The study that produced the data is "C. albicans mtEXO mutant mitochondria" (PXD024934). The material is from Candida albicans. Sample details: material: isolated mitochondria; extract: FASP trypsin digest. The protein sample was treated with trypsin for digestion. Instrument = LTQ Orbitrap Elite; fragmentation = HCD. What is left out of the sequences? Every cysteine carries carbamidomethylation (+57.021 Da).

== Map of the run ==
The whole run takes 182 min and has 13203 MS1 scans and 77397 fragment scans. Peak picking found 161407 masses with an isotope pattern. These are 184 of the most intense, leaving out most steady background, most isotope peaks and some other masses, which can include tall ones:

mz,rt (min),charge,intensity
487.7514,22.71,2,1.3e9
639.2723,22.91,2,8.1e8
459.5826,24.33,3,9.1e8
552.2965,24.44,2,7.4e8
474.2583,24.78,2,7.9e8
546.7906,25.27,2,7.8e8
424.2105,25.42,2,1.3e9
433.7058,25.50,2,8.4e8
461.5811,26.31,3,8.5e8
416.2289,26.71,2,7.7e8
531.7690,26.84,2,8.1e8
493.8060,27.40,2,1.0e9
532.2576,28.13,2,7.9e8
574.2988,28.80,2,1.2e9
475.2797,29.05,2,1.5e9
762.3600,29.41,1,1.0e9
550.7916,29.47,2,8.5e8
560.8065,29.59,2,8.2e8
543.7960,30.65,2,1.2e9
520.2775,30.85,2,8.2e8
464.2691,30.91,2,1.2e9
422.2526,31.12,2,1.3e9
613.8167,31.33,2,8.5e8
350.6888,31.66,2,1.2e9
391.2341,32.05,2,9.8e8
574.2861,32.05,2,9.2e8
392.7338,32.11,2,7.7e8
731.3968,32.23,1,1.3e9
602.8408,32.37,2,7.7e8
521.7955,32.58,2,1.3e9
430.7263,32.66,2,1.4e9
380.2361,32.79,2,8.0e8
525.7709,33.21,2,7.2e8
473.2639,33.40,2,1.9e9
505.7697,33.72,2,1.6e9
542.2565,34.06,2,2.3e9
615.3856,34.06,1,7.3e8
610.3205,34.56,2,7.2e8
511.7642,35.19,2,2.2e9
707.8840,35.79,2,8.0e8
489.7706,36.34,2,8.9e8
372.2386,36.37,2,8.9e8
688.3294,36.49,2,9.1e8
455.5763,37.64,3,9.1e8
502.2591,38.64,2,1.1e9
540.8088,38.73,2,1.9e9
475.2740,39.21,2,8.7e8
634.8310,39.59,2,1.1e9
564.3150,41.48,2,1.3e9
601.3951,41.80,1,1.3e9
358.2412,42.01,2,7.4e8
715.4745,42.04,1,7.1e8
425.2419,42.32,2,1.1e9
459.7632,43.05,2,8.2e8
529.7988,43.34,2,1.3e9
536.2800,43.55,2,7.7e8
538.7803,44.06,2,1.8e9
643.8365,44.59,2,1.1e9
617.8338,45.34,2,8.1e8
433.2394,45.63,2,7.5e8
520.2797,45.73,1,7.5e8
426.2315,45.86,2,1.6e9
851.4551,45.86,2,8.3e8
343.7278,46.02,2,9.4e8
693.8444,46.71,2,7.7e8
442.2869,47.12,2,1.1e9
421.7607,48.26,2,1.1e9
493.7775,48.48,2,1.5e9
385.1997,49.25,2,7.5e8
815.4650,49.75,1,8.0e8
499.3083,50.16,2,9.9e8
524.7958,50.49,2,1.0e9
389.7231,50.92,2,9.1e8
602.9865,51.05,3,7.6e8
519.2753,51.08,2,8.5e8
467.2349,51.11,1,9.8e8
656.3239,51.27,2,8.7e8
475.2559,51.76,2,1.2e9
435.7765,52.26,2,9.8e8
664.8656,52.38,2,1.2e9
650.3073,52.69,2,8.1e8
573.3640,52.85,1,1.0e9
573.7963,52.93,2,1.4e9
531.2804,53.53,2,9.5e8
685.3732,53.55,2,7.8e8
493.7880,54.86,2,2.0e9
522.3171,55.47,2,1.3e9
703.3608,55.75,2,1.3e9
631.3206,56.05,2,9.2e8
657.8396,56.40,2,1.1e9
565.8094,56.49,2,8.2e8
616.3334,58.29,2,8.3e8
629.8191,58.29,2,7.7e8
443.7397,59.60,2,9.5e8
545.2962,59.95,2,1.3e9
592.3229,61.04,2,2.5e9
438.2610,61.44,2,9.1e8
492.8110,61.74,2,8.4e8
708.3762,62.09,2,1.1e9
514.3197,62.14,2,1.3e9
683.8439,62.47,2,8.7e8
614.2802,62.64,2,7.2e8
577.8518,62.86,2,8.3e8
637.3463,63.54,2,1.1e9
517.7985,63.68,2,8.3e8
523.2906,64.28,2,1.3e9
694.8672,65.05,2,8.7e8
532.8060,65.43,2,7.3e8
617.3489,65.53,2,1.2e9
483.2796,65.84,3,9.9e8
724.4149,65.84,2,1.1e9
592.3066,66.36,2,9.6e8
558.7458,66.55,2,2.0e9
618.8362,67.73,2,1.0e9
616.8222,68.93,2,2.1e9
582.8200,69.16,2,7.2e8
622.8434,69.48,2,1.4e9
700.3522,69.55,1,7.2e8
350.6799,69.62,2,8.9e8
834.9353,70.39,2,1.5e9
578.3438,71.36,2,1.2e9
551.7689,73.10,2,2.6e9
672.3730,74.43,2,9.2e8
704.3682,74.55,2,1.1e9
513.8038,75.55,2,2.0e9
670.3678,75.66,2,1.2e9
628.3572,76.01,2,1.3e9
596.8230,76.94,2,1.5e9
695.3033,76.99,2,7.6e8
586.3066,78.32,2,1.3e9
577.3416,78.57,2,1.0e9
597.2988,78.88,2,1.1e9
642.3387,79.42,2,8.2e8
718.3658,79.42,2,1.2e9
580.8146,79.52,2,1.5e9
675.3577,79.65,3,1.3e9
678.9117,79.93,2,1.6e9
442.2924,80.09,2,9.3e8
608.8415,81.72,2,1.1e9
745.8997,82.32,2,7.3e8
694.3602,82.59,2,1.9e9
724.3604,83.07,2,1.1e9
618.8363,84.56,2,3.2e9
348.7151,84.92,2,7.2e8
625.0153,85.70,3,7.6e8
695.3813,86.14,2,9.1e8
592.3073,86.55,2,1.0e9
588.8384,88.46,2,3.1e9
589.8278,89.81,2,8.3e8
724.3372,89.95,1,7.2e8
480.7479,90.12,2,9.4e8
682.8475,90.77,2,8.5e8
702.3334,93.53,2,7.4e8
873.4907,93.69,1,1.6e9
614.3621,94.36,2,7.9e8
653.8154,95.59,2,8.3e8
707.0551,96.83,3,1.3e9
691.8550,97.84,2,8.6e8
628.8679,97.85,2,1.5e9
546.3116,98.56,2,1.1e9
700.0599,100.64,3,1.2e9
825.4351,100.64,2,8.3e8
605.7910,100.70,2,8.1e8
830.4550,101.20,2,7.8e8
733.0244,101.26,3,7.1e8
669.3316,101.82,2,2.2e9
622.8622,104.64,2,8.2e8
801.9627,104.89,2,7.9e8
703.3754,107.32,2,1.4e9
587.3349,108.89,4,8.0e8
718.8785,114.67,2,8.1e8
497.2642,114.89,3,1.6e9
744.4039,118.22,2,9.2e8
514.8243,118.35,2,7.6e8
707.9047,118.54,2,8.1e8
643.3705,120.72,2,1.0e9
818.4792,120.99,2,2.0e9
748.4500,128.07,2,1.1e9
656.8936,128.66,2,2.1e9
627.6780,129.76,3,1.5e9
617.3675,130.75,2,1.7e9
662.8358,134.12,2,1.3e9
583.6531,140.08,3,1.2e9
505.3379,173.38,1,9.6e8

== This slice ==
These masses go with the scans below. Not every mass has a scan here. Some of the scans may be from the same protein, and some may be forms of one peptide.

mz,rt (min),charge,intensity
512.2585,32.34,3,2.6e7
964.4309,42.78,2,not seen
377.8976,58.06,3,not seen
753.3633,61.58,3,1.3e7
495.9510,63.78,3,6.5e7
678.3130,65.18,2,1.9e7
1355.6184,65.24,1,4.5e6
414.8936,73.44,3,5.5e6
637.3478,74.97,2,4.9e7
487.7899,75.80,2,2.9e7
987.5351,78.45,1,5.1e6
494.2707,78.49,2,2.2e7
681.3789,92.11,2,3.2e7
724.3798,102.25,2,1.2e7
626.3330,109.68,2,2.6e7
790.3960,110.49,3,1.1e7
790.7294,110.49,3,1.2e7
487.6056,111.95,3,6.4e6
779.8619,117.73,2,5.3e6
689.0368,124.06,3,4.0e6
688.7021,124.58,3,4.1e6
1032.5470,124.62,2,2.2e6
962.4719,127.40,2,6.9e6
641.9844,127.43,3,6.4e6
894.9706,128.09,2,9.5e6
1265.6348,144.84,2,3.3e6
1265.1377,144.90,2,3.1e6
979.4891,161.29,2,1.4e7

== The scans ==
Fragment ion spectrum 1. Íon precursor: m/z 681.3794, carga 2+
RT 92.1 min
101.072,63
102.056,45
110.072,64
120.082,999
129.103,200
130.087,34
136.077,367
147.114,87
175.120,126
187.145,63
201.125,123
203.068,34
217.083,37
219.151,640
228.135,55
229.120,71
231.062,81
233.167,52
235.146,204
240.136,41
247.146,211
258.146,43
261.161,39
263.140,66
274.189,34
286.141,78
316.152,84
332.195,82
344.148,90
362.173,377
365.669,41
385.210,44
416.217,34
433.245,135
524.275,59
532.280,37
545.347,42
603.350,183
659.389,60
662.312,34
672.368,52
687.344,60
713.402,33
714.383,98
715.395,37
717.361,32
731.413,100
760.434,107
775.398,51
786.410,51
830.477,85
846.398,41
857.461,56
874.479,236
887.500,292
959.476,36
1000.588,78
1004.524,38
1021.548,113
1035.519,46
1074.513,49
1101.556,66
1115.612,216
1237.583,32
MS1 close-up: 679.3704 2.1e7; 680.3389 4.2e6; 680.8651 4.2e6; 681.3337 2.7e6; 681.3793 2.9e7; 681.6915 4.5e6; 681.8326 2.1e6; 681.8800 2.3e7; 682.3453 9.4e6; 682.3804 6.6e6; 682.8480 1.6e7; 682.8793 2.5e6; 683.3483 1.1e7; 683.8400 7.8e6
Peak identities: {"147.114": "y1+ +K", "332.195": "y3+ +GQ", "433.245": "y4+ +T", "603.350": "y6+ +GL", "731.413": "y7+ +Q", "830.477": "y8+ +V", "887.500": "y9+ +G", "1000.588": "y10+ +L", "1115.612": "y11+ +D", "247.146": "b2+ +FV", "362.173": "b3+ +D", "532.280": "b5+ +LG", "129.103": "y1-H2O+", "130.087": "y1-NH3+", "258.146": "y2-NH3+", "416.217": "y4-NH3+", "713.402": "y7-H2O+", "714.383": "y7-NH3+", "219.151": "a2+", "672.368": "parent-H2O++", "201.125": "int(DL-CO)", "228.135": "int(VQ)", "229.120": "int(DL)", "286.141": "int(DLG)", "385.210": "int(VDLG)", "101.072": "Q immonium", "120.082": "F immonium"}
Proposed sequence: FVDLGVQGLTGQK (99%)
From: Mitochondrial escape protein 2 (PRP13, Q5A061)

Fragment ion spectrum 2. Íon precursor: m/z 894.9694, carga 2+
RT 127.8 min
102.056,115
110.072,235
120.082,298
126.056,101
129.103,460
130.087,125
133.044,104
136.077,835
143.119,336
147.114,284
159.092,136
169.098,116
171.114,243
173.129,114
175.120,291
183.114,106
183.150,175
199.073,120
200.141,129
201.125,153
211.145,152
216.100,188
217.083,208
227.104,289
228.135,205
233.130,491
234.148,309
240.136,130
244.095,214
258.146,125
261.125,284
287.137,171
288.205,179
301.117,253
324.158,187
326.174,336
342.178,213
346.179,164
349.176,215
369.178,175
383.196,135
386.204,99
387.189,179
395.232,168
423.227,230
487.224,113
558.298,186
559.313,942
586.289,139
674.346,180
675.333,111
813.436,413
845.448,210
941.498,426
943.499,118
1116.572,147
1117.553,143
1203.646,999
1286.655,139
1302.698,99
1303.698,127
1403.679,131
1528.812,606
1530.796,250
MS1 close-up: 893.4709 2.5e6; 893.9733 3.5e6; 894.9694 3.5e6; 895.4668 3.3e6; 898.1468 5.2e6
Peak identities: {"175.120": "y1+ +R", "288.205": "y2+ +I", "1203.646": "y10+", "1528.812": "y13+ +PEV", "813.436": "y14++ +P", "261.125": "b2+ +YP", "487.224": "b4+ +PE", "586.289": "b5+ +V", "233.130": "a2+", "558.298": "a5+", "324.158": "int(PPE)", "326.174": "int(PEV)", "423.227": "int(PPEV)", "102.056": "E immonium", "120.082": "F immonium", "136.077": "Y immonium"}
Proposed sequence: YPPEVPATQFIEEIR (75%); something unlisted (25%)
From: a variant or close relative of Mitochondrial escape protein 2 (PRP13, Q5A061), if the peptide is right

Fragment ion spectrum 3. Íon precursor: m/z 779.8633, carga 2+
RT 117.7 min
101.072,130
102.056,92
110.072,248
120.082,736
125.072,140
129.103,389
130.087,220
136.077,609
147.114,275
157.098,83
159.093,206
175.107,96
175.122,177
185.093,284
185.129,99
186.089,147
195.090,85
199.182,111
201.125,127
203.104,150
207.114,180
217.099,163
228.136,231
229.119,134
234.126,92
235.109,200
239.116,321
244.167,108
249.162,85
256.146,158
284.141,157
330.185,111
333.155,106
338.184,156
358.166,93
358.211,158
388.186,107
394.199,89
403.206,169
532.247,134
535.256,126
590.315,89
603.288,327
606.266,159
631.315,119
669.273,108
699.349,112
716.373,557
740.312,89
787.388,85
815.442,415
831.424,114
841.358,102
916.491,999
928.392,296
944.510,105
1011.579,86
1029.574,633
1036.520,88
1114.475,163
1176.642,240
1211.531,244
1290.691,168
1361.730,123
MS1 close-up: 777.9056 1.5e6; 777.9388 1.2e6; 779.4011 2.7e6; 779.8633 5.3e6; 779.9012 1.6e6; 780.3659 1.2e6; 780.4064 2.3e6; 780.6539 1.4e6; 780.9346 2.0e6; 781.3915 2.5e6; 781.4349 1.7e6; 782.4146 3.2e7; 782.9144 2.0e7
Peak identities: {"147.114": "y1+ +K", "669.273": "y5+", "740.312": "y6+ +A", "841.358": "y7+ +T", "928.392": "y8+ +S", "1114.475": "y9+ +W", "1211.531": "y10+ +P", "606.266": "y10++", "235.109": "b2+ +FS", "129.103": "y1-H2O+", "130.087": "y1-NH3+", "217.099": "b2-H2O+", "330.185": "b3-H2O+", "207.114": "a2+", "102.056": "E immonium", "120.082": "F immonium", "136.077": "Y immonium", "159.093": "W immonium"}
Proposed sequence: FSLPWSTAYDDEK (99%)
From: Mitochondrial escape protein 2 (PRP13, Q5A061)

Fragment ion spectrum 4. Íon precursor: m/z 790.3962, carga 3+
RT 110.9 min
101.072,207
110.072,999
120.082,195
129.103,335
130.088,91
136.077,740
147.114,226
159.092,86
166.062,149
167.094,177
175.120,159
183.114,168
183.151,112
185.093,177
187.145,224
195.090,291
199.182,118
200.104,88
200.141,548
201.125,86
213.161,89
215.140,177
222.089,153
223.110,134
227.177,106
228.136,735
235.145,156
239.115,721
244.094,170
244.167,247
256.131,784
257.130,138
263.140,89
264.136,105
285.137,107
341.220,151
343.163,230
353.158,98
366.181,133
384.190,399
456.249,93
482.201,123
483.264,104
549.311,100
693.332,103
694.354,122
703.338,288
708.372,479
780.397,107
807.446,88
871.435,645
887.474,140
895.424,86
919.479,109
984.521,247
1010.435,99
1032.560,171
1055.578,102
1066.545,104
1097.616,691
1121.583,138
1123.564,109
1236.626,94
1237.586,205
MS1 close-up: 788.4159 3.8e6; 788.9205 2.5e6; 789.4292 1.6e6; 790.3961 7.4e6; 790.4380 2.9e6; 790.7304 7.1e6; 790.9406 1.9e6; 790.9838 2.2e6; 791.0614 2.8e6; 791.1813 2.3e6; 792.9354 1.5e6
Peak identities: {"175.120": "y1+ +R", "708.372": "y6+", "871.435": "y7+ +Y", "984.521": "y8+ +I", "1121.583": "y9+ +H", "239.115": "b2+ +TH", "353.158": "b3+ +N", "482.201": "b4+ +E", "694.354": "b6+ +VL", "807.446": "b7+ +L", "693.332": "b11++", "343.163": "int(NEV)", "366.181": "int(DHI)", "456.249": "int(NEVL)", "110.072": "H immonium", "120.082": "F immonium", "136.077": "Y immonium"}
Proposed sequence: THNEVLLYYDHIYPFTTSR (99%)
From: Mitochondrial escape protein 2 (PRP13, Q5A061)

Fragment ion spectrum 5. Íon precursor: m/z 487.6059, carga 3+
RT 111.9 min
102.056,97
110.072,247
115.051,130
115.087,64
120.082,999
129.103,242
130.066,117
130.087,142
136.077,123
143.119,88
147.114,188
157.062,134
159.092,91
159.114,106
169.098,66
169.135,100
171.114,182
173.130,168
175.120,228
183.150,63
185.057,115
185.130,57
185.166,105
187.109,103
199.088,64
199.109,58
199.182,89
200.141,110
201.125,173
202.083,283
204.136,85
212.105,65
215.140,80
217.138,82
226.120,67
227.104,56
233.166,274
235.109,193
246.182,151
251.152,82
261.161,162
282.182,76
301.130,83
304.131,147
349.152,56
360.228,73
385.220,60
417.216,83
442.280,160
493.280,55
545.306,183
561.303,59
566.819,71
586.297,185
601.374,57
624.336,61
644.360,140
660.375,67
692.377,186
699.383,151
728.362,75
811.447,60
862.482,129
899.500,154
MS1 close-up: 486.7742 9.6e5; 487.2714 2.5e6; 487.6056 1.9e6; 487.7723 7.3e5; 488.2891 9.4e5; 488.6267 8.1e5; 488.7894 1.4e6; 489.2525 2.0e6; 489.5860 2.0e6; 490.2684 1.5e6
Peak identities: {"147.114": "y1+ +K", "385.220": "y3+ +HT", "586.297": "y5+ +SN", "699.383": "y6+ +I", "899.500": "y8+ +SL", "202.083": "b2+ +SN", "349.152": "b3+ +F", "561.303": "b5+ +LV", "129.103": "y1-H2O+", "130.087": "y1-NH3+", "185.057": "b2-NH3+", "360.228": "int(FLV)", "110.072": "H immonium", "120.082": "F immonium"}
Proposed sequence: SNFLVSLISNHTK via the M+1 peak (99%)
From: Mitochondrial escape protein 2 (PRP13, Q5A061)

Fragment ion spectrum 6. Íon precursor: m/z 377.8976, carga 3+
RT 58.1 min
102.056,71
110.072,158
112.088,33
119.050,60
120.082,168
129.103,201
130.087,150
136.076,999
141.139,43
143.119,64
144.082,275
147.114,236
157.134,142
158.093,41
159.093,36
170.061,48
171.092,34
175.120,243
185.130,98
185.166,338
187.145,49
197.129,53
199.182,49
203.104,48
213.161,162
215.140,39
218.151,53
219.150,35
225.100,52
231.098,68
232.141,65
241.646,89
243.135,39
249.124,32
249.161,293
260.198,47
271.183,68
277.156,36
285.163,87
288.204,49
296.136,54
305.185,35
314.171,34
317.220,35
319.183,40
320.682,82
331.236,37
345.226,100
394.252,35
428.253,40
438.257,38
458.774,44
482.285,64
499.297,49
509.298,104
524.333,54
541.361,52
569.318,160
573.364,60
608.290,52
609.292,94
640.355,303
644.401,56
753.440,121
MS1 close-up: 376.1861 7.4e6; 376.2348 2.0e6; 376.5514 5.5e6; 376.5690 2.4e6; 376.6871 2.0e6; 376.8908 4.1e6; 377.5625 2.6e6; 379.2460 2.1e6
Peak identities: {"175.120": "y1+ +R", "541.361": "y4+ +PLR", "271.183": "y4++", "394.252": "y6++ +FV", "458.774": "y7++ +E", "509.298": "y8++ +T", "215.140": "b2+ +IT", "158.093": "y1-NH3+", "524.333": "y4-NH3+", "197.129": "b2-H2O+", "187.145": "a2+", "102.056": "E immonium", "112.088": "R-NH3 immonium", "120.082": "F immonium"}
Proposed sequence: ITEFVPLRR via the M+1 peak (90%)
From: Mitochondrial escape protein 2 (PRP13, Q5A061)

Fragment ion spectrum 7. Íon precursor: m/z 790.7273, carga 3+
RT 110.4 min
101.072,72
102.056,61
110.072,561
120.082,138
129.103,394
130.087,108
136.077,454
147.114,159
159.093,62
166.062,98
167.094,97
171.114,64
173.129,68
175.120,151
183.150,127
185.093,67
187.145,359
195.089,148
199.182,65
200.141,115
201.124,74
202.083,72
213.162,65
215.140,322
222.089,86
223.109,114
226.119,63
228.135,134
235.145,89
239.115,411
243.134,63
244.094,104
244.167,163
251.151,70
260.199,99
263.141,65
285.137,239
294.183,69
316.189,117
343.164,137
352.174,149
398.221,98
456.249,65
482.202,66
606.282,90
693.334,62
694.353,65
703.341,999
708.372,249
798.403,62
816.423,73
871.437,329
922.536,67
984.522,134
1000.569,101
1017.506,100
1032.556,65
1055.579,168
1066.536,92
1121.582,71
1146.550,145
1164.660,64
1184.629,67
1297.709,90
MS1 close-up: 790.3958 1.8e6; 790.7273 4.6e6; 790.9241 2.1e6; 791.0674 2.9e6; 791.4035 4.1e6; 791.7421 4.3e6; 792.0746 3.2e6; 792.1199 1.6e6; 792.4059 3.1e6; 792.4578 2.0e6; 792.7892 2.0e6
Peak identities: {"175.120": "y1+ +R", "708.372": "y6+", "871.437": "y7+ +Y", "984.522": "y8+ +I", "1121.582": "y9+ +H", "239.115": "b2+ +TH", "482.202": "b4+ +NE", "694.353": "b6+ +VL", "693.334": "b11++", "343.164": "int(NEV)", "456.249": "int(NEVL)", "102.056": "E immonium", "110.072": "H immonium", "120.082": "F immonium", "136.077": "Y immonium"}
Proposed sequence: THNEVLLYYDHIYPFTTSR via the M+1 peak (90%)
From: Mitochondrial escape protein 2 (PRP13, Q5A061)

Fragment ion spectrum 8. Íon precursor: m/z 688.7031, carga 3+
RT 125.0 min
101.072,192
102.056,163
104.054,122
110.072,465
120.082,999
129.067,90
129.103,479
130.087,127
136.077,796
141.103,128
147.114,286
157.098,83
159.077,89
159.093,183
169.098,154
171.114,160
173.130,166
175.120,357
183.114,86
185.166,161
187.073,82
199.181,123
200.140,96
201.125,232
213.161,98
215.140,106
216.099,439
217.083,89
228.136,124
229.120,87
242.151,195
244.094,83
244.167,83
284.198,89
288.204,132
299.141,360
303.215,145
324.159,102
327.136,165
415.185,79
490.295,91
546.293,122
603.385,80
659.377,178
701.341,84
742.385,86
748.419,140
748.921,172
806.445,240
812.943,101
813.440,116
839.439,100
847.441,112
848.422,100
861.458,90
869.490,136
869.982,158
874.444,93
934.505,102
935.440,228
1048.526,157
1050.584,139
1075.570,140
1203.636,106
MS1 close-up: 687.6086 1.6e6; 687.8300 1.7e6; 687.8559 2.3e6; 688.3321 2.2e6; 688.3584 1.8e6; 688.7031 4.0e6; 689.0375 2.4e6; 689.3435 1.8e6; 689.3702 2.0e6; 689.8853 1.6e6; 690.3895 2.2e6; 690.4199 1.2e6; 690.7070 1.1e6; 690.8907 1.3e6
Peak identities: {"175.120": "y1+ +R", "288.204": "y2+ +I", "546.293": "y4+ +EE", "659.377": "y5+ +I", "806.445": "y6+ +F", "934.505": "y7+ +Q", "1203.636": "y10+ +PAT", "813.440": "y14++", "861.458": "b7+", "324.159": "int(PPE)", "101.072": "Q immonium", "102.056": "E immonium", "120.082": "F immonium", "136.077": "Y immonium"}
Proposed sequence: FKYPPEVPATQFIEEIR (99%)
From: a variant or close relative of Mitochondrial escape protein 2 (PRP13, Q5A061)

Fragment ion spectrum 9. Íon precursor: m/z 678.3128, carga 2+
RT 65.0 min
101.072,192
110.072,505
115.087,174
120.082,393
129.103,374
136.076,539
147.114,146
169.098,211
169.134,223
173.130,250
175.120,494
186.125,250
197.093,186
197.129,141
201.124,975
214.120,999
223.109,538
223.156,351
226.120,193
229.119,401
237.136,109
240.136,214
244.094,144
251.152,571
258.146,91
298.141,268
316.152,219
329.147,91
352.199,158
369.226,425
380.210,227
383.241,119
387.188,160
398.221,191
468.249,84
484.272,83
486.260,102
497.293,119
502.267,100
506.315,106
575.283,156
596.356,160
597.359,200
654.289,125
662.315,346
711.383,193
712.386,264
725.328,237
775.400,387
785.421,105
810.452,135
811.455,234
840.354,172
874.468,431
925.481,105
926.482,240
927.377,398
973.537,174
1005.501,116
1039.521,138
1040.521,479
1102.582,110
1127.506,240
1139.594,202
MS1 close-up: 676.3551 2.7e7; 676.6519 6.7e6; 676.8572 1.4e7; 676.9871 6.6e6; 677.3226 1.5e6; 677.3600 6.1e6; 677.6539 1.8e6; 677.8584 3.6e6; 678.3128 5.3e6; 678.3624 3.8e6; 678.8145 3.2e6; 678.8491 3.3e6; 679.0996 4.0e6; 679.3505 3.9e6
Peak identities: {"175.120": "y1+ +R", "654.289": "y6+", "725.328": "y7+ +A", "840.354": "y8+ +D", "1127.506": "y11+ +SLS", "229.119": "b2+ +DI", "316.152": "b3+ +S", "298.141": "b3-H2O+", "201.124": "a2+", "387.188": "int(LSDA)"}
Proposed sequence: DISLSDASMSSSR (99%)
From: Mitochondrial escape protein 2 (PRP13, Q5A061)

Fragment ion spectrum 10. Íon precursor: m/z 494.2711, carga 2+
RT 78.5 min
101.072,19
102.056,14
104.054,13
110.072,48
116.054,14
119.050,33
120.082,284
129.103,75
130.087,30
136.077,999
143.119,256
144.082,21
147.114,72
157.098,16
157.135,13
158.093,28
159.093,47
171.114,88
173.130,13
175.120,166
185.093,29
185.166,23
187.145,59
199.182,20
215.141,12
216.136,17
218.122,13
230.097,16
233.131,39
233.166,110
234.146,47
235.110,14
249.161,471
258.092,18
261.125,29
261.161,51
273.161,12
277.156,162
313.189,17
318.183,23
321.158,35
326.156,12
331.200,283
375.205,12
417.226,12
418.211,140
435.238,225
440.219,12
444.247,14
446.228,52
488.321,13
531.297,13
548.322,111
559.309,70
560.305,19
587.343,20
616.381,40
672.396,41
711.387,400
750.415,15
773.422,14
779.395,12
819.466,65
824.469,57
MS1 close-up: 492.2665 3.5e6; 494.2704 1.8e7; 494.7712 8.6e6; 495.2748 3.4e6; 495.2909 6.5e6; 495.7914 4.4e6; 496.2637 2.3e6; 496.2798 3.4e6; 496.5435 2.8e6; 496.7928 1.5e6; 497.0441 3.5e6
Peak identities: {"175.120": "y1+ +R", "435.238": "y3+ +PY", "548.322": "y4+ +I", "711.387": "y5+ +Y", "824.469": "y6+ +L", "277.156": "b2+ +YL", "440.219": "b3+ +Y", "158.093": "y1-NH3+", "321.158": "y2-NH3+", "417.226": "y3-H2O+", "418.211": "y3-NH3+", "531.297": "y4-NH3+", "249.161": "a2+", "233.131": "int(PY-CO)", "261.125": "int(PY)", "136.077": "Y immonium"}
Proposed sequence: YLYIPYR (99%)
From: Mitochondrial escape protein 2 (PRP13, Q5A061)

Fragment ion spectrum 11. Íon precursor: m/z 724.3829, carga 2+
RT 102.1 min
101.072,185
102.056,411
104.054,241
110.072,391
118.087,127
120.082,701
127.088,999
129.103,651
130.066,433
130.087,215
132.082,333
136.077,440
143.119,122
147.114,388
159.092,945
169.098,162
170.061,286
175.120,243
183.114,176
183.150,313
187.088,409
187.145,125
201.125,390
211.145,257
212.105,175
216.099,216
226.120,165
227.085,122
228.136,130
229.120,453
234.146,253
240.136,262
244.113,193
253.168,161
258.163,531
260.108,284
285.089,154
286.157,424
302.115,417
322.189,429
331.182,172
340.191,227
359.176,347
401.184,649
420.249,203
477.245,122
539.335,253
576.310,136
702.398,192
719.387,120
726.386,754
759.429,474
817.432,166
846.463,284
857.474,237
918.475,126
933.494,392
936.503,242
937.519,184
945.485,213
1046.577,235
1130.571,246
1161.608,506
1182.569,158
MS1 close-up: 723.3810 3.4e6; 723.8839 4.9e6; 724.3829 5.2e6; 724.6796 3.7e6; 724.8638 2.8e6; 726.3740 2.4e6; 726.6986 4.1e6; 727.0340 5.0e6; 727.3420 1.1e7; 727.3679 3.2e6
Peak identities: {"147.114": "y1+ +K", "420.249": "y4+ +TTA", "759.429": "y7+ +PLE", "846.463": "y8+ +S", "933.494": "y9+ +S", "1046.577": "y10+ +L", "1161.608": "y11+ +D", "286.157": "b2+ +VW", "401.184": "b3+ +D", "129.103": "y1-H2O+", "130.087": "y1-NH3+", "201.125": "y2-NH3+", "258.163": "a2+", "340.191": "int(PLE)", "102.056": "E immonium", "159.092": "W immonium"}
Proposed sequence: VWDLSSPLETTAK via the M+1 peak (99%)
From: Mitochondrial escape protein 2 (PRP13, Q5A061)

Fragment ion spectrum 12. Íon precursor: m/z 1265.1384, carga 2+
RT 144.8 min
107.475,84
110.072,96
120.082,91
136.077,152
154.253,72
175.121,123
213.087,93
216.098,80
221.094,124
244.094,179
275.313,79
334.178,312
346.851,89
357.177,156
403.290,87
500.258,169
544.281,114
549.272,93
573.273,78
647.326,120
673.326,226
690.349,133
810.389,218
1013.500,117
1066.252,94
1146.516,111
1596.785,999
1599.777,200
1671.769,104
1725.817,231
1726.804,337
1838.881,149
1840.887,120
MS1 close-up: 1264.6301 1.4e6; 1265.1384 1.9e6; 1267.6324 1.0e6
Peak identities: {"175.121": "y1+ +R", "500.258": "y4+ +HST", "647.326": "y5+ +F", "810.389": "y6+ +Y", "1596.785": "y14+", "1725.817": "y15+ +E", "1838.881": "y16+ +I", "221.094": "b2+ +YG", "334.178": "b3+ +L", "690.349": "b6+ +INE", "544.281": "b5-NH3+", "673.326": "b6-NH3+", "216.098": "int(NE-CO)", "244.094": "int(NE)", "357.177": "int(INE)", "110.072": "H immonium", "120.082": "F immonium", "136.077": "Y immonium"}
Proposed sequence: YGLINEIEPGATEAFIYFHSTR via the M+1 peak (90%)
From: Mitochondrial escape protein 2 (PRP13, Q5A061)

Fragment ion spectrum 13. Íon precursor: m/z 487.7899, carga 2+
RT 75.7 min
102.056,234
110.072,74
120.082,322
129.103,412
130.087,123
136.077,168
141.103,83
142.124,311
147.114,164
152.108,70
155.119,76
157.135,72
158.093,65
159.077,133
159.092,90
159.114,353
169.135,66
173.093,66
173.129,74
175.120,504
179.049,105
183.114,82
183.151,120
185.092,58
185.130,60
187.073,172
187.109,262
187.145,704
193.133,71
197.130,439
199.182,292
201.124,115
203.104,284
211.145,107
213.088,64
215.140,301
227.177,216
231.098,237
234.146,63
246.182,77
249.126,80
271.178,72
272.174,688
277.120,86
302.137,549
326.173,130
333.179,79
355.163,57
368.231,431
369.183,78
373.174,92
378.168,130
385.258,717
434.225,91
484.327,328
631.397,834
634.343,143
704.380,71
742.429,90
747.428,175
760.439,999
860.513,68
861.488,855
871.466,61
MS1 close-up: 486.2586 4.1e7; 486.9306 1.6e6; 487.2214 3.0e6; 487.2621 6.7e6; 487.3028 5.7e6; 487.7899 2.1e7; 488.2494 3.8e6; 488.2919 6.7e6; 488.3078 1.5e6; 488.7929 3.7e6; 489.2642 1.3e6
Peak identities: {"175.120": "y1+ +R", "385.258": "y3+ +PL", "484.327": "y4+ +V", "631.397": "y5+ +F", "760.439": "y6+ +E", "861.488": "y7+ +T", "215.140": "b2+ +IT", "158.093": "y1-NH3+", "271.178": "y2-NH3+", "368.231": "y3-NH3+", "742.429": "y6-H2O+", "197.130": "b2-H2O+", "326.173": "b3-H2O+", "187.145": "a2+", "183.151": "int(PL-CO)", "203.104": "int(TE-CO)", "211.145": "int(PL)", "213.088": "int(TE-H2O)", "231.098": "int(TE)", "249.126": "int(EF-CO)", "277.120": "int(EF)", "378.168": "int(TEF)", "102.056": "E immonium", "120.082": "F immonium"}
Proposed sequence: ITEFVPLR (99%)
From: Mitochondrial escape protein 2 (PRP13, Q5A061)
Likely interfering peptide: ILISLTGEK, 2+, precursor 487.30. Ions: y1+ 147.114, b2+ 227.177, y3+ 333.179, y4+ 434.225, y6+ 634.343, y7+ 747.428, y8+ 860.513

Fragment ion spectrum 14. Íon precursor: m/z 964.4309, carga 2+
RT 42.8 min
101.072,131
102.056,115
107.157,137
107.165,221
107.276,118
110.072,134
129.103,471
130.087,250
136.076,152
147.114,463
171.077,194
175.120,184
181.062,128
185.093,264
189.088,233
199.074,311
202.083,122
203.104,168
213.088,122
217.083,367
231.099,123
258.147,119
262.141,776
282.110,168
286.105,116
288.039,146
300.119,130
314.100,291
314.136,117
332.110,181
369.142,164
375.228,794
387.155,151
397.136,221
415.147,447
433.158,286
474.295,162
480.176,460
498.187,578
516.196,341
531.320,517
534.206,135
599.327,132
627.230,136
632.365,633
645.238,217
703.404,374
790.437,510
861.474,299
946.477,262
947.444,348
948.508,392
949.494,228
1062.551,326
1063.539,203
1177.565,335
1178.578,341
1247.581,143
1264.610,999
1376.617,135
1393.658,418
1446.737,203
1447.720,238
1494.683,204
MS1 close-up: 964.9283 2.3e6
Peak identities: {"147.114": "y1+ +K", "262.141": "y2+ +D", "375.228": "y3+ +I", "474.295": "y4+ +V", "531.320": "y5+ +G", "632.365": "y6+ +T", "703.404": "y7+ +A", "790.437": "y8+ +S", "861.474": "y9+ +A", "948.508": "y10+ +S", "1062.551": "y11+ +N", "1177.565": "y12+ +D", "1264.610": "y13+ +S", "1393.658": "y14+ +E", "217.083": "b2+ +ES", "332.110": "b3+ +D", "433.158": "b4+ +T", "534.206": "b5+ +T", "129.103": "y1-H2O+", "130.087": "y1-NH3+", "1247.581": "y13-NH3+", "1376.617": "y14-NH3+", "199.074": "b2-H2O+", "314.100": "b3-H2O+", "415.147": "b4-H2O+", "516.196": "b5-H2O+", "645.238": "b6-H2O+", "102.056": "a1+", "189.088": "a2+", "185.093": "int(TT-H2O)", "202.083": "int(NS)", "203.104": "int(TT)", "213.088": "int(TE-H2O)", "231.099": "int(TE)", "258.147": "int(TGV)", "1178.578": "y12+ M+1"}
Proposed sequence: ESDTTESDNSASATGVIDK via the M+1 peak (99%)
From: Mitochondrial escape protein 2 (PRP13, Q5A061)

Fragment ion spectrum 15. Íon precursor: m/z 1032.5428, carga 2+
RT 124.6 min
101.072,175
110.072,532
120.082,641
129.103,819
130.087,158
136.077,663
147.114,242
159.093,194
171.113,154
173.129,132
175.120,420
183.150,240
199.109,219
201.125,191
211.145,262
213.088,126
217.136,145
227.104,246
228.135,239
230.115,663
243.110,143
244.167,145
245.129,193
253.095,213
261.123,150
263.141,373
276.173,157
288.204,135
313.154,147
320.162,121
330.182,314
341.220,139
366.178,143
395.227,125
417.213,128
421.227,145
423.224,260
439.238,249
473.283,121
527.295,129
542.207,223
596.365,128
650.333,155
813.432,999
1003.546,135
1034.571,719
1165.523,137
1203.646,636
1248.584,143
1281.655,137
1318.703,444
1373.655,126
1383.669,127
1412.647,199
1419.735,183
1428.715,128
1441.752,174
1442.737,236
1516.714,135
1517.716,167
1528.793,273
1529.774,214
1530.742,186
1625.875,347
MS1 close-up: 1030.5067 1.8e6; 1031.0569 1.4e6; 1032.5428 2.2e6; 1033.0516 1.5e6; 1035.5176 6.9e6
The same neutral mass as scan 8, in a different charge state and at about the same time. The peaks in common include that scan's y1+, y2+, y10+ and y14++.
Peak identities: {"175.120": "y1+ +R", "288.204": "y2+ +I", "1203.646": "y10+", "1528.793": "y13+ +PEV", "1625.875": "y14+ +P", "813.432": "y14++", "276.173": "b2+ +FK", "439.238": "b3+ +Y", "421.227": "b3-H2O+", "423.224": "int(PPEV)", "101.072": "Q immonium", "120.082": "F immonium", "136.077": "Y immonium"}
Proposed sequence: FKYPPEVPATQFIEEIR (90%)
From: a variant or close relative of Mitochondrial escape protein 2 (PRP13, Q5A061)

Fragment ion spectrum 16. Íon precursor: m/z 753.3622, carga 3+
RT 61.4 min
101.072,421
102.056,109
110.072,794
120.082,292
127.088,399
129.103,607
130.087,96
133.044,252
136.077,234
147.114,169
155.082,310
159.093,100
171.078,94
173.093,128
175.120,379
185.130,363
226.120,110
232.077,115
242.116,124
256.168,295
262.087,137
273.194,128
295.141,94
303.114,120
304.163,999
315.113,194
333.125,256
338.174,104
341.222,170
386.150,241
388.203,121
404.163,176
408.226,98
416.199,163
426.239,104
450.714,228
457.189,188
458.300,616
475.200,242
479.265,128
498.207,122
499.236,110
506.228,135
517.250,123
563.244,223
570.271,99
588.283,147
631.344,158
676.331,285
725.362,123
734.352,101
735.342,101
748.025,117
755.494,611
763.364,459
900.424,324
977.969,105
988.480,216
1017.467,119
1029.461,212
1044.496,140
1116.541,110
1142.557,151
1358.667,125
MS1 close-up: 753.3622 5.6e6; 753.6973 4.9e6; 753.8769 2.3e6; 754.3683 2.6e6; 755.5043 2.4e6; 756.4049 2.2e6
Peak identities: {"175.120": "y1+ +R", "304.163": "y2+ +E", "506.228": "y4+ +SD", "563.244": "y5+ +G", "676.331": "y6+ +L", "763.364": "y7+ +S", "900.424": "y8+ +H", "450.714": "y8++", "1029.461": "y9+ +E", "1142.557": "y10+ +L", "988.480": "y18++", "155.082": "b2+ +GP", "1017.467": "b10+", "1116.541": "b11+ +V", "1358.667": "b13+ +LE", "977.969": "b19++", "127.088": "a2+", "226.120": "int(PQ)", "479.265": "int(VLEH)", "101.072": "Q immonium", "102.056": "E immonium", "110.072": "H immonium", "120.082": "F immonium"}
Proposed sequence: GPQGSGKEEFVLEHSLGSDER (99%)
From: Mitochondrial escape protein 2 (PRP13, Q5A061)

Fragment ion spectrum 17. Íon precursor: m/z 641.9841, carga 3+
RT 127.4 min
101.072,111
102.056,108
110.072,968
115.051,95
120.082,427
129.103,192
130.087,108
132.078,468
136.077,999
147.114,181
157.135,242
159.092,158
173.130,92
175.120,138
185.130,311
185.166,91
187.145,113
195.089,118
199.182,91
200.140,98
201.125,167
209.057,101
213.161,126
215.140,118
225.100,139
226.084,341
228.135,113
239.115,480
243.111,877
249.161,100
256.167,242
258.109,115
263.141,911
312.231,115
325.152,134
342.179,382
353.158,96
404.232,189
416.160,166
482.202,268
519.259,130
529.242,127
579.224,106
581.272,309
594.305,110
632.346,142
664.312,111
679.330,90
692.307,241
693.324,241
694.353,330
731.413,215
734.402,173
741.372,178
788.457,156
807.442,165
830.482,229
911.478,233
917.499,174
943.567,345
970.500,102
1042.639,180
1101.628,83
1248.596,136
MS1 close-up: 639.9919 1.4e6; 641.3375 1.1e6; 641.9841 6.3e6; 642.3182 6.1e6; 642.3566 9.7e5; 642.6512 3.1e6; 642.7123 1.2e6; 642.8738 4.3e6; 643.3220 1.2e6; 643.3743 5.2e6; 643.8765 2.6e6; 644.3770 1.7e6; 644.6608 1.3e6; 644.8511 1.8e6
Relative to scan 4, the neutral mass is about 445.24 Da lighter. Recurring here: that scan's b2+, b3+, b4+, b6+, b7+ and b11++. Shifted by that mass: that scan's y6+ to 263.141 (y2+ here).
Peak identities: {"263.141": "y2+ +PF", "239.115": "b2+ +TH", "353.158": "b3+ +N", "482.202": "b4+ +E", "581.272": "b5+ +V", "694.353": "b6+ +L", "807.442": "b7+ +L", "970.500": "b8+ +Y", "1248.596": "b10+ +YD", "693.324": "b11++ +H", "416.160": "int(YDH)", "529.242": "int(YDHI)", "579.224": "int(YYDH)", "102.056": "E immonium", "110.072": "H immonium", "120.082": "F immonium", "136.077": "Y immonium"}
Proposed sequence: THNEVLLYYDHIYPF (99%)
From: Mitochondrial escape protein 2 (PRP13, Q5A061)

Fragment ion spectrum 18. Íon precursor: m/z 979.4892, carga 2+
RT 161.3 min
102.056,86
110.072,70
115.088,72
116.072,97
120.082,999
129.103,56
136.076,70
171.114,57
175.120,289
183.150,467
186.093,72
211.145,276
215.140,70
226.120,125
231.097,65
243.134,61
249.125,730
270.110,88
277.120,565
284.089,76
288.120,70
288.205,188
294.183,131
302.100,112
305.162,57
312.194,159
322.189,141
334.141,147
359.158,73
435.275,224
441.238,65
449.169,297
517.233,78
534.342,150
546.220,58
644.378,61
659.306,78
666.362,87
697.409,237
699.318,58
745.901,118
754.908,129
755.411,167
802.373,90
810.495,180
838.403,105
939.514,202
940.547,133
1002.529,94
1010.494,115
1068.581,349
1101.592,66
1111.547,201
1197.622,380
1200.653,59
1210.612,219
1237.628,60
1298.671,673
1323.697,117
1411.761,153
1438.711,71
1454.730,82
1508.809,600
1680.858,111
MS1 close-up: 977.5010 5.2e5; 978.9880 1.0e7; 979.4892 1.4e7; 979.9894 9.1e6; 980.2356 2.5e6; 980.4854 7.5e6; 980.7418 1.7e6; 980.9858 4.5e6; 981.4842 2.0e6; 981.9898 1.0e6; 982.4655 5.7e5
Peak identities: {"175.120": "y1+ +R", "322.189": "y2+ +F", "435.275": "y3+ +L", "534.342": "y4+ +V", "697.409": "y5+ +Y", "810.495": "y6+ +L", "1068.581": "y8+ +EE", "1197.622": "y9+ +E", "1298.671": "y10+ +T", "1411.761": "y11+ +L", "1508.809": "y12+ +P", "754.908": "y12++", "1680.858": "y14+ +GD", "277.120": "b2+ +FE", "334.141": "b3+ +G", "449.169": "b4+ +D", "546.220": "b5+ +P", "659.306": "b6+ +L", "305.162": "y2-NH3+", "745.901": "y12-H2O++", "249.125": "a2+", "183.150": "int(PL-CO)", "211.145": "int(PL)", "215.140": "int(LT)", "231.097": "int(TE)", "243.134": "int(EL)", "270.110": "int(GDP)", "284.089": "int(EGD-H2O)", "294.183": "int(PLT-H2O)", "302.100": "int(EGD)", "312.194": "int(PLT)", "441.238": "int(PLTE)", "102.056": "E immonium", "120.082": "F immonium", "136.076": "Y immonium", "755.411": "y12++ M+1"}
Proposed sequence: FEGDPLTEEELYVLFR via the M+1 peak (99%)
From: Mitochondrial escape protein 2 (PRP13, Q5A061)

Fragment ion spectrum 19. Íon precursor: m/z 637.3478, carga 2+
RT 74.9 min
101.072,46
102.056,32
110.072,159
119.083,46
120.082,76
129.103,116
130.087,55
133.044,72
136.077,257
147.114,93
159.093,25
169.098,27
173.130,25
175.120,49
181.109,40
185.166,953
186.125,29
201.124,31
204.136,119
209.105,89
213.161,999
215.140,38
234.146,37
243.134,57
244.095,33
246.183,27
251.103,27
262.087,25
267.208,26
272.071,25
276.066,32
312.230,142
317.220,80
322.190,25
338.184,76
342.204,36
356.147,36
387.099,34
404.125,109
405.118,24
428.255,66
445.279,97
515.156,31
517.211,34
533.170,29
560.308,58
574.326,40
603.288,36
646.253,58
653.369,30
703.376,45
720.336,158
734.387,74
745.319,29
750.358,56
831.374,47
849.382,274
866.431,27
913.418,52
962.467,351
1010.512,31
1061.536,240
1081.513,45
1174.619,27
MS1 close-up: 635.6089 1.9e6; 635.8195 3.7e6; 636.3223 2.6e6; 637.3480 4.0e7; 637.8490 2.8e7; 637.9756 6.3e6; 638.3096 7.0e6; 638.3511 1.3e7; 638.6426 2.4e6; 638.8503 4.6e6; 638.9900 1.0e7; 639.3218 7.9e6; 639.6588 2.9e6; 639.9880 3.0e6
Peak identities: {"147.114": "y1+ +K", "204.136": "y2+ +G", "317.220": "y3+ +L", "445.279": "y4+ +Q", "560.308": "y5+ +D", "720.336": "y6+ +C", "849.382": "y7+ +E", "962.467": "y8+ +L", "1061.536": "y9+ +V", "1174.619": "y10+ +L", "213.161": "b2+ +VL", "312.230": "b3+ +V", "129.103": "y1-H2O+", "130.087": "y1-NH3+", "186.125": "y2-H2O+", "428.255": "y4-NH3+", "831.374": "y7-H2O+", "185.166": "a2+", "215.140": "int(LE-CO)", "243.134": "int(LE)", "244.095": "int(DQ)", "276.066": "int(CD)", "342.204": "int(VLE)", "404.125": "int(CDQ)", "517.211": "int(CDQL)", "533.170": "int(ECDQ)", "101.072": "Q immonium", "102.056": "E immonium", "133.044": "C(cam) immonium"}
Proposed sequence: VLVLECDQLGK (99%)
From: Mitochondrial escape protein 2 (PRP13, Q5A061)
Likely interfering peptide: VNSAVVTCPAYFNDAQR, 3+, precursor 637.98. Ions: y1+ 175.120, y5+ 603.288, y6+ 750.358, y7+ 913.418, y9+ 1081.513

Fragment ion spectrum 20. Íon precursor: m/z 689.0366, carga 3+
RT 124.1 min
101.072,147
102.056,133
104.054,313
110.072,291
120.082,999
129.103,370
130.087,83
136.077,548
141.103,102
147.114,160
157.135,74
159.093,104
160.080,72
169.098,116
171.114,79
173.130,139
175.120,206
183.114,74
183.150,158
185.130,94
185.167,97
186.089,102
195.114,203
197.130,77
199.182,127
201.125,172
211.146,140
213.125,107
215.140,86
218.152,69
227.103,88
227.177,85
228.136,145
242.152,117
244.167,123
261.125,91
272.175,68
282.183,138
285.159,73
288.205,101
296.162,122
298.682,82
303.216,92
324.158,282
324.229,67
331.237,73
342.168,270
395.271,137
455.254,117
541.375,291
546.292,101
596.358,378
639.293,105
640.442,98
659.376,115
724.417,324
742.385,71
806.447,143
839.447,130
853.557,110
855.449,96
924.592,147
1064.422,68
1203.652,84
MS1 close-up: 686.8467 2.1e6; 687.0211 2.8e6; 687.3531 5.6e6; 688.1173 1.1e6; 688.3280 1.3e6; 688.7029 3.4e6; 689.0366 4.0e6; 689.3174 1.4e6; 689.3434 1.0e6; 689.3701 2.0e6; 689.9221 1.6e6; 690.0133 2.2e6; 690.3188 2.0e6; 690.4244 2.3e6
Peak identities: {"175.120": "y1+ +R", "288.205": "y2+ +I", "546.292": "y4+ +EE", "659.376": "y5+ +I", "806.447": "y6+ +F", "1203.652": "y10+", "324.158": "int(PPE)", "101.072": "Q immonium", "102.056": "E immonium", "120.082": "F immonium", "136.077": "Y immonium"}
Proposed sequence: FKYPPEVPATQFIEEIR via the M+1 peak (80%); something unlisted (20%)
From: a variant or close relative of Mitochondrial escape protein 2 (PRP13, Q5A061), if the peptide is right

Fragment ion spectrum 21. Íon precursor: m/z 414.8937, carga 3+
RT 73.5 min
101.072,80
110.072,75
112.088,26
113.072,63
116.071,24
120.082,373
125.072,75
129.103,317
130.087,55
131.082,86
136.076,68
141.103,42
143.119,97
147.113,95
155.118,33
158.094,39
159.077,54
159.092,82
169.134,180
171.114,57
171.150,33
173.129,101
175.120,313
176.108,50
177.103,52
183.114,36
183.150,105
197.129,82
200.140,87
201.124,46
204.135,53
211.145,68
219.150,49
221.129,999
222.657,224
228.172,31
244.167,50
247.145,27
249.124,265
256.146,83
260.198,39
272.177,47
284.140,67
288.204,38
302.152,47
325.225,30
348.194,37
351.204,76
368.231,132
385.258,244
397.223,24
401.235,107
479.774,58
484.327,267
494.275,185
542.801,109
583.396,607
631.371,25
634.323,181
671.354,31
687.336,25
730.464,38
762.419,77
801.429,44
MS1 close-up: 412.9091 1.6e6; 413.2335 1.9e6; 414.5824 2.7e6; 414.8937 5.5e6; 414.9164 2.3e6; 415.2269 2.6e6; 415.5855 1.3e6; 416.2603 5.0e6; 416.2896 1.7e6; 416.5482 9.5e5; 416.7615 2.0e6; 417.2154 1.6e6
Peak identities: {"175.120": "y1+ +R", "222.657": "y3++ +LR", "401.235": "y6++ +IED", "494.275": "y7++ +W", "542.801": "y8++ +P", "159.077": "b2+ +GT", "158.094": "y1-NH3+", "671.354": "y5-NH3+", "131.082": "a2+", "112.088": "R-NH3 immonium", "159.092": "W immonium"}
Proposed sequence: GTPWIEDLRR (99%)
From: Mitochondrial escape protein 2 (PRP13, Q5A061)

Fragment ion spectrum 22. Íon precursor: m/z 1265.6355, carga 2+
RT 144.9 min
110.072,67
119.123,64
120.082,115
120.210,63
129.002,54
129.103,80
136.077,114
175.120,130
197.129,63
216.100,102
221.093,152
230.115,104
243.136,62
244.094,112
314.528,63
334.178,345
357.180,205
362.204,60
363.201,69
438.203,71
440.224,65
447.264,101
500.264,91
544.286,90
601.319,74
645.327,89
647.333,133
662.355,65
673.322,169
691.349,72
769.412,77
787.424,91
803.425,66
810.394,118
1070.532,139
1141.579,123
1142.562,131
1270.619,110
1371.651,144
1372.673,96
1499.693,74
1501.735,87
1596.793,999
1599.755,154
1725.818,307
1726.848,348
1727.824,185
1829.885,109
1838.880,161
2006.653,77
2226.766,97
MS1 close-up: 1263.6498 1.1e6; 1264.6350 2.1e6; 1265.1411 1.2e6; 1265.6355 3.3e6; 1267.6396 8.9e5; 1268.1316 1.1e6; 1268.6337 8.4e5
Peak identities: {"175.120": "y1+ +R", "363.201": "y3+ +ST", "500.264": "y4+ +H", "647.333": "y5+ +F", "810.394": "y6+ +Y", "1070.532": "y8+ +FI", "1141.579": "y9+ +A", "1270.619": "y10+ +E", "1371.651": "y11+ +T", "1596.793": "y14+ +PGA", "1725.818": "y15+ +E", "1838.880": "y16+ +I", "221.093": "b2+ +YG", "334.178": "b3+ +L", "447.264": "b4+ +I", "803.425": "b7+ +NEI", "544.286": "b5-NH3+", "673.322": "b6-NH3+", "216.100": "int(NE-CO)", "230.115": "int(GAT)", "243.136": "int(EI)", "244.094": "int(NE)", "357.180": "int(INE)", "110.072": "H immonium", "120.082": "F immonium", "136.077": "Y immonium"}
Proposed sequence: YGLINEIEPGATEAFIYFHSTR via the M+2 peak (99%)
From: Mitochondrial escape protein 2 (PRP13, Q5A061)

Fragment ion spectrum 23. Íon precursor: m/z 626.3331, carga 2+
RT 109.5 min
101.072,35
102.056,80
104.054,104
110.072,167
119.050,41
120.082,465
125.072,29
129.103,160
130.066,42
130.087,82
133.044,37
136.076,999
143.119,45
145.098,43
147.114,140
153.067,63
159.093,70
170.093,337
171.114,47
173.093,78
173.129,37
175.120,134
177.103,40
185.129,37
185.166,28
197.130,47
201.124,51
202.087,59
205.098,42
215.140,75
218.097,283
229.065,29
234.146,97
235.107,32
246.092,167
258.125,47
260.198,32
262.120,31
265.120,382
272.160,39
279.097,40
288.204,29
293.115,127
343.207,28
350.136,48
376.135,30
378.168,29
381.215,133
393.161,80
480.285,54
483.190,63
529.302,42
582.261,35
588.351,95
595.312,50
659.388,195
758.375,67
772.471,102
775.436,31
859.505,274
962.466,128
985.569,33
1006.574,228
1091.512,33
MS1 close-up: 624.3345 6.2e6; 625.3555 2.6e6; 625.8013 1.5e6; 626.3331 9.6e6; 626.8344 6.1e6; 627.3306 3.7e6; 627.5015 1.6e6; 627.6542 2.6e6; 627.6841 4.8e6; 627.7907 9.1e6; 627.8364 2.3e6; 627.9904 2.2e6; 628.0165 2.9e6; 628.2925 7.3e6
Peak identities: {"175.120": "y1+ +R", "288.204": "y2+ +I", "588.351": "y5+ +TQA", "659.388": "y6+ +A", "772.471": "y7+ +L", "859.505": "y8+ +S", "1006.574": "y9+ +F", "246.092": "b2+ +NM", "393.161": "b3+ +F", "229.065": "b2-NH3+", "376.135": "b3-NH3+", "218.097": "a2+", "272.160": "int(SLA)", "101.072": "Q immonium", "104.054": "M immonium", "120.082": "F immonium"}
Proposed sequence: NMFSLATQAIR (99%)
From: Mitochondrial escape protein 2 (PRP13, Q5A061)

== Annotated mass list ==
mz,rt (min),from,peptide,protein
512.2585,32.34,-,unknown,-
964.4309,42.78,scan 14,ESDTTESDNSASATGVIDK via the M+1 peak,PRP13
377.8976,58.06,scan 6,ITEFVPLRR via the M+1 peak,PRP13
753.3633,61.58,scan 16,GPQGSGKEEFVLEHSLGSDER,PRP13
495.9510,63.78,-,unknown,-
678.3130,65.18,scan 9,DISLSDASMSSSR,PRP13
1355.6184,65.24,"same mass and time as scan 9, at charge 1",DISLSDASMSSSR,PRP13
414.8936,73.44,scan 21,GTPWIEDLRR,PRP13
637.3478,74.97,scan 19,VLVLECDQLGK,PRP13
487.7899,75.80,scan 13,ITEFVPLR,PRP13
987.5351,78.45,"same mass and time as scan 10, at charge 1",YLYIPYR,PRP13
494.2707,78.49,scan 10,YLYIPYR,PRP13
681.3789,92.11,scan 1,FVDLGVQGLTGQK,PRP13
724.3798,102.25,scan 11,VWDLSSPLETTAK via the M+1 peak,PRP13
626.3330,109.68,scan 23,NMFSLATQAIR,PRP13
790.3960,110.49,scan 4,THNEVLLYYDHIYPFTTSR,PRP13
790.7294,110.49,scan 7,THNEVLLYYDHIYPFTTSR via the M+1 peak,PRP13
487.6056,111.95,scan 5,SNFLVSLISNHTK via the M+1 peak,PRP13
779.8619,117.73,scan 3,FSLPWSTAYDDEK,PRP13
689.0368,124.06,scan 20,FKYPPEVPATQFIEEIR via the M+1 peak (uncertain),"a variant or close relative of PRP13, if the peptide is right"
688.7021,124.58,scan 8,FKYPPEVPATQFIEEIR,a variant or close relative of PRP13
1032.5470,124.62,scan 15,FKYPPEVPATQFIEEIR,a variant or close relative of PRP13
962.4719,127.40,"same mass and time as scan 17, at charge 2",THNEVLLYYDHIYPF,PRP13
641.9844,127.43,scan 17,THNEVLLYYDHIYPF,PRP13
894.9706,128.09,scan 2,YPPEVPATQFIEEIR (uncertain),"a variant or close relative of PRP13, if the peptide is right"
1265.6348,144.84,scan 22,YGLINEIEPGATEAFIYFHSTR via the M+2 peak,PRP13
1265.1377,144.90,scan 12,YGLINEIEPGATEAFIYFHSTR via the M+1 peak,PRP13
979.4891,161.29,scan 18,FEGDPLTEEELYVLFR via the M+1 peak,PRP13

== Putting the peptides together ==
- Scans 1, 3, 4, 5, 6, 7, 8, 9, 10, 11, 12, 13, 14, 15, 16, 17, 18, 19, 21, 22 and 23: 18 peptides of Mitochondrial escape protein 2 (PRP13, Q5A061) or of its close relatives. Scans 2 and 20 may belong here too.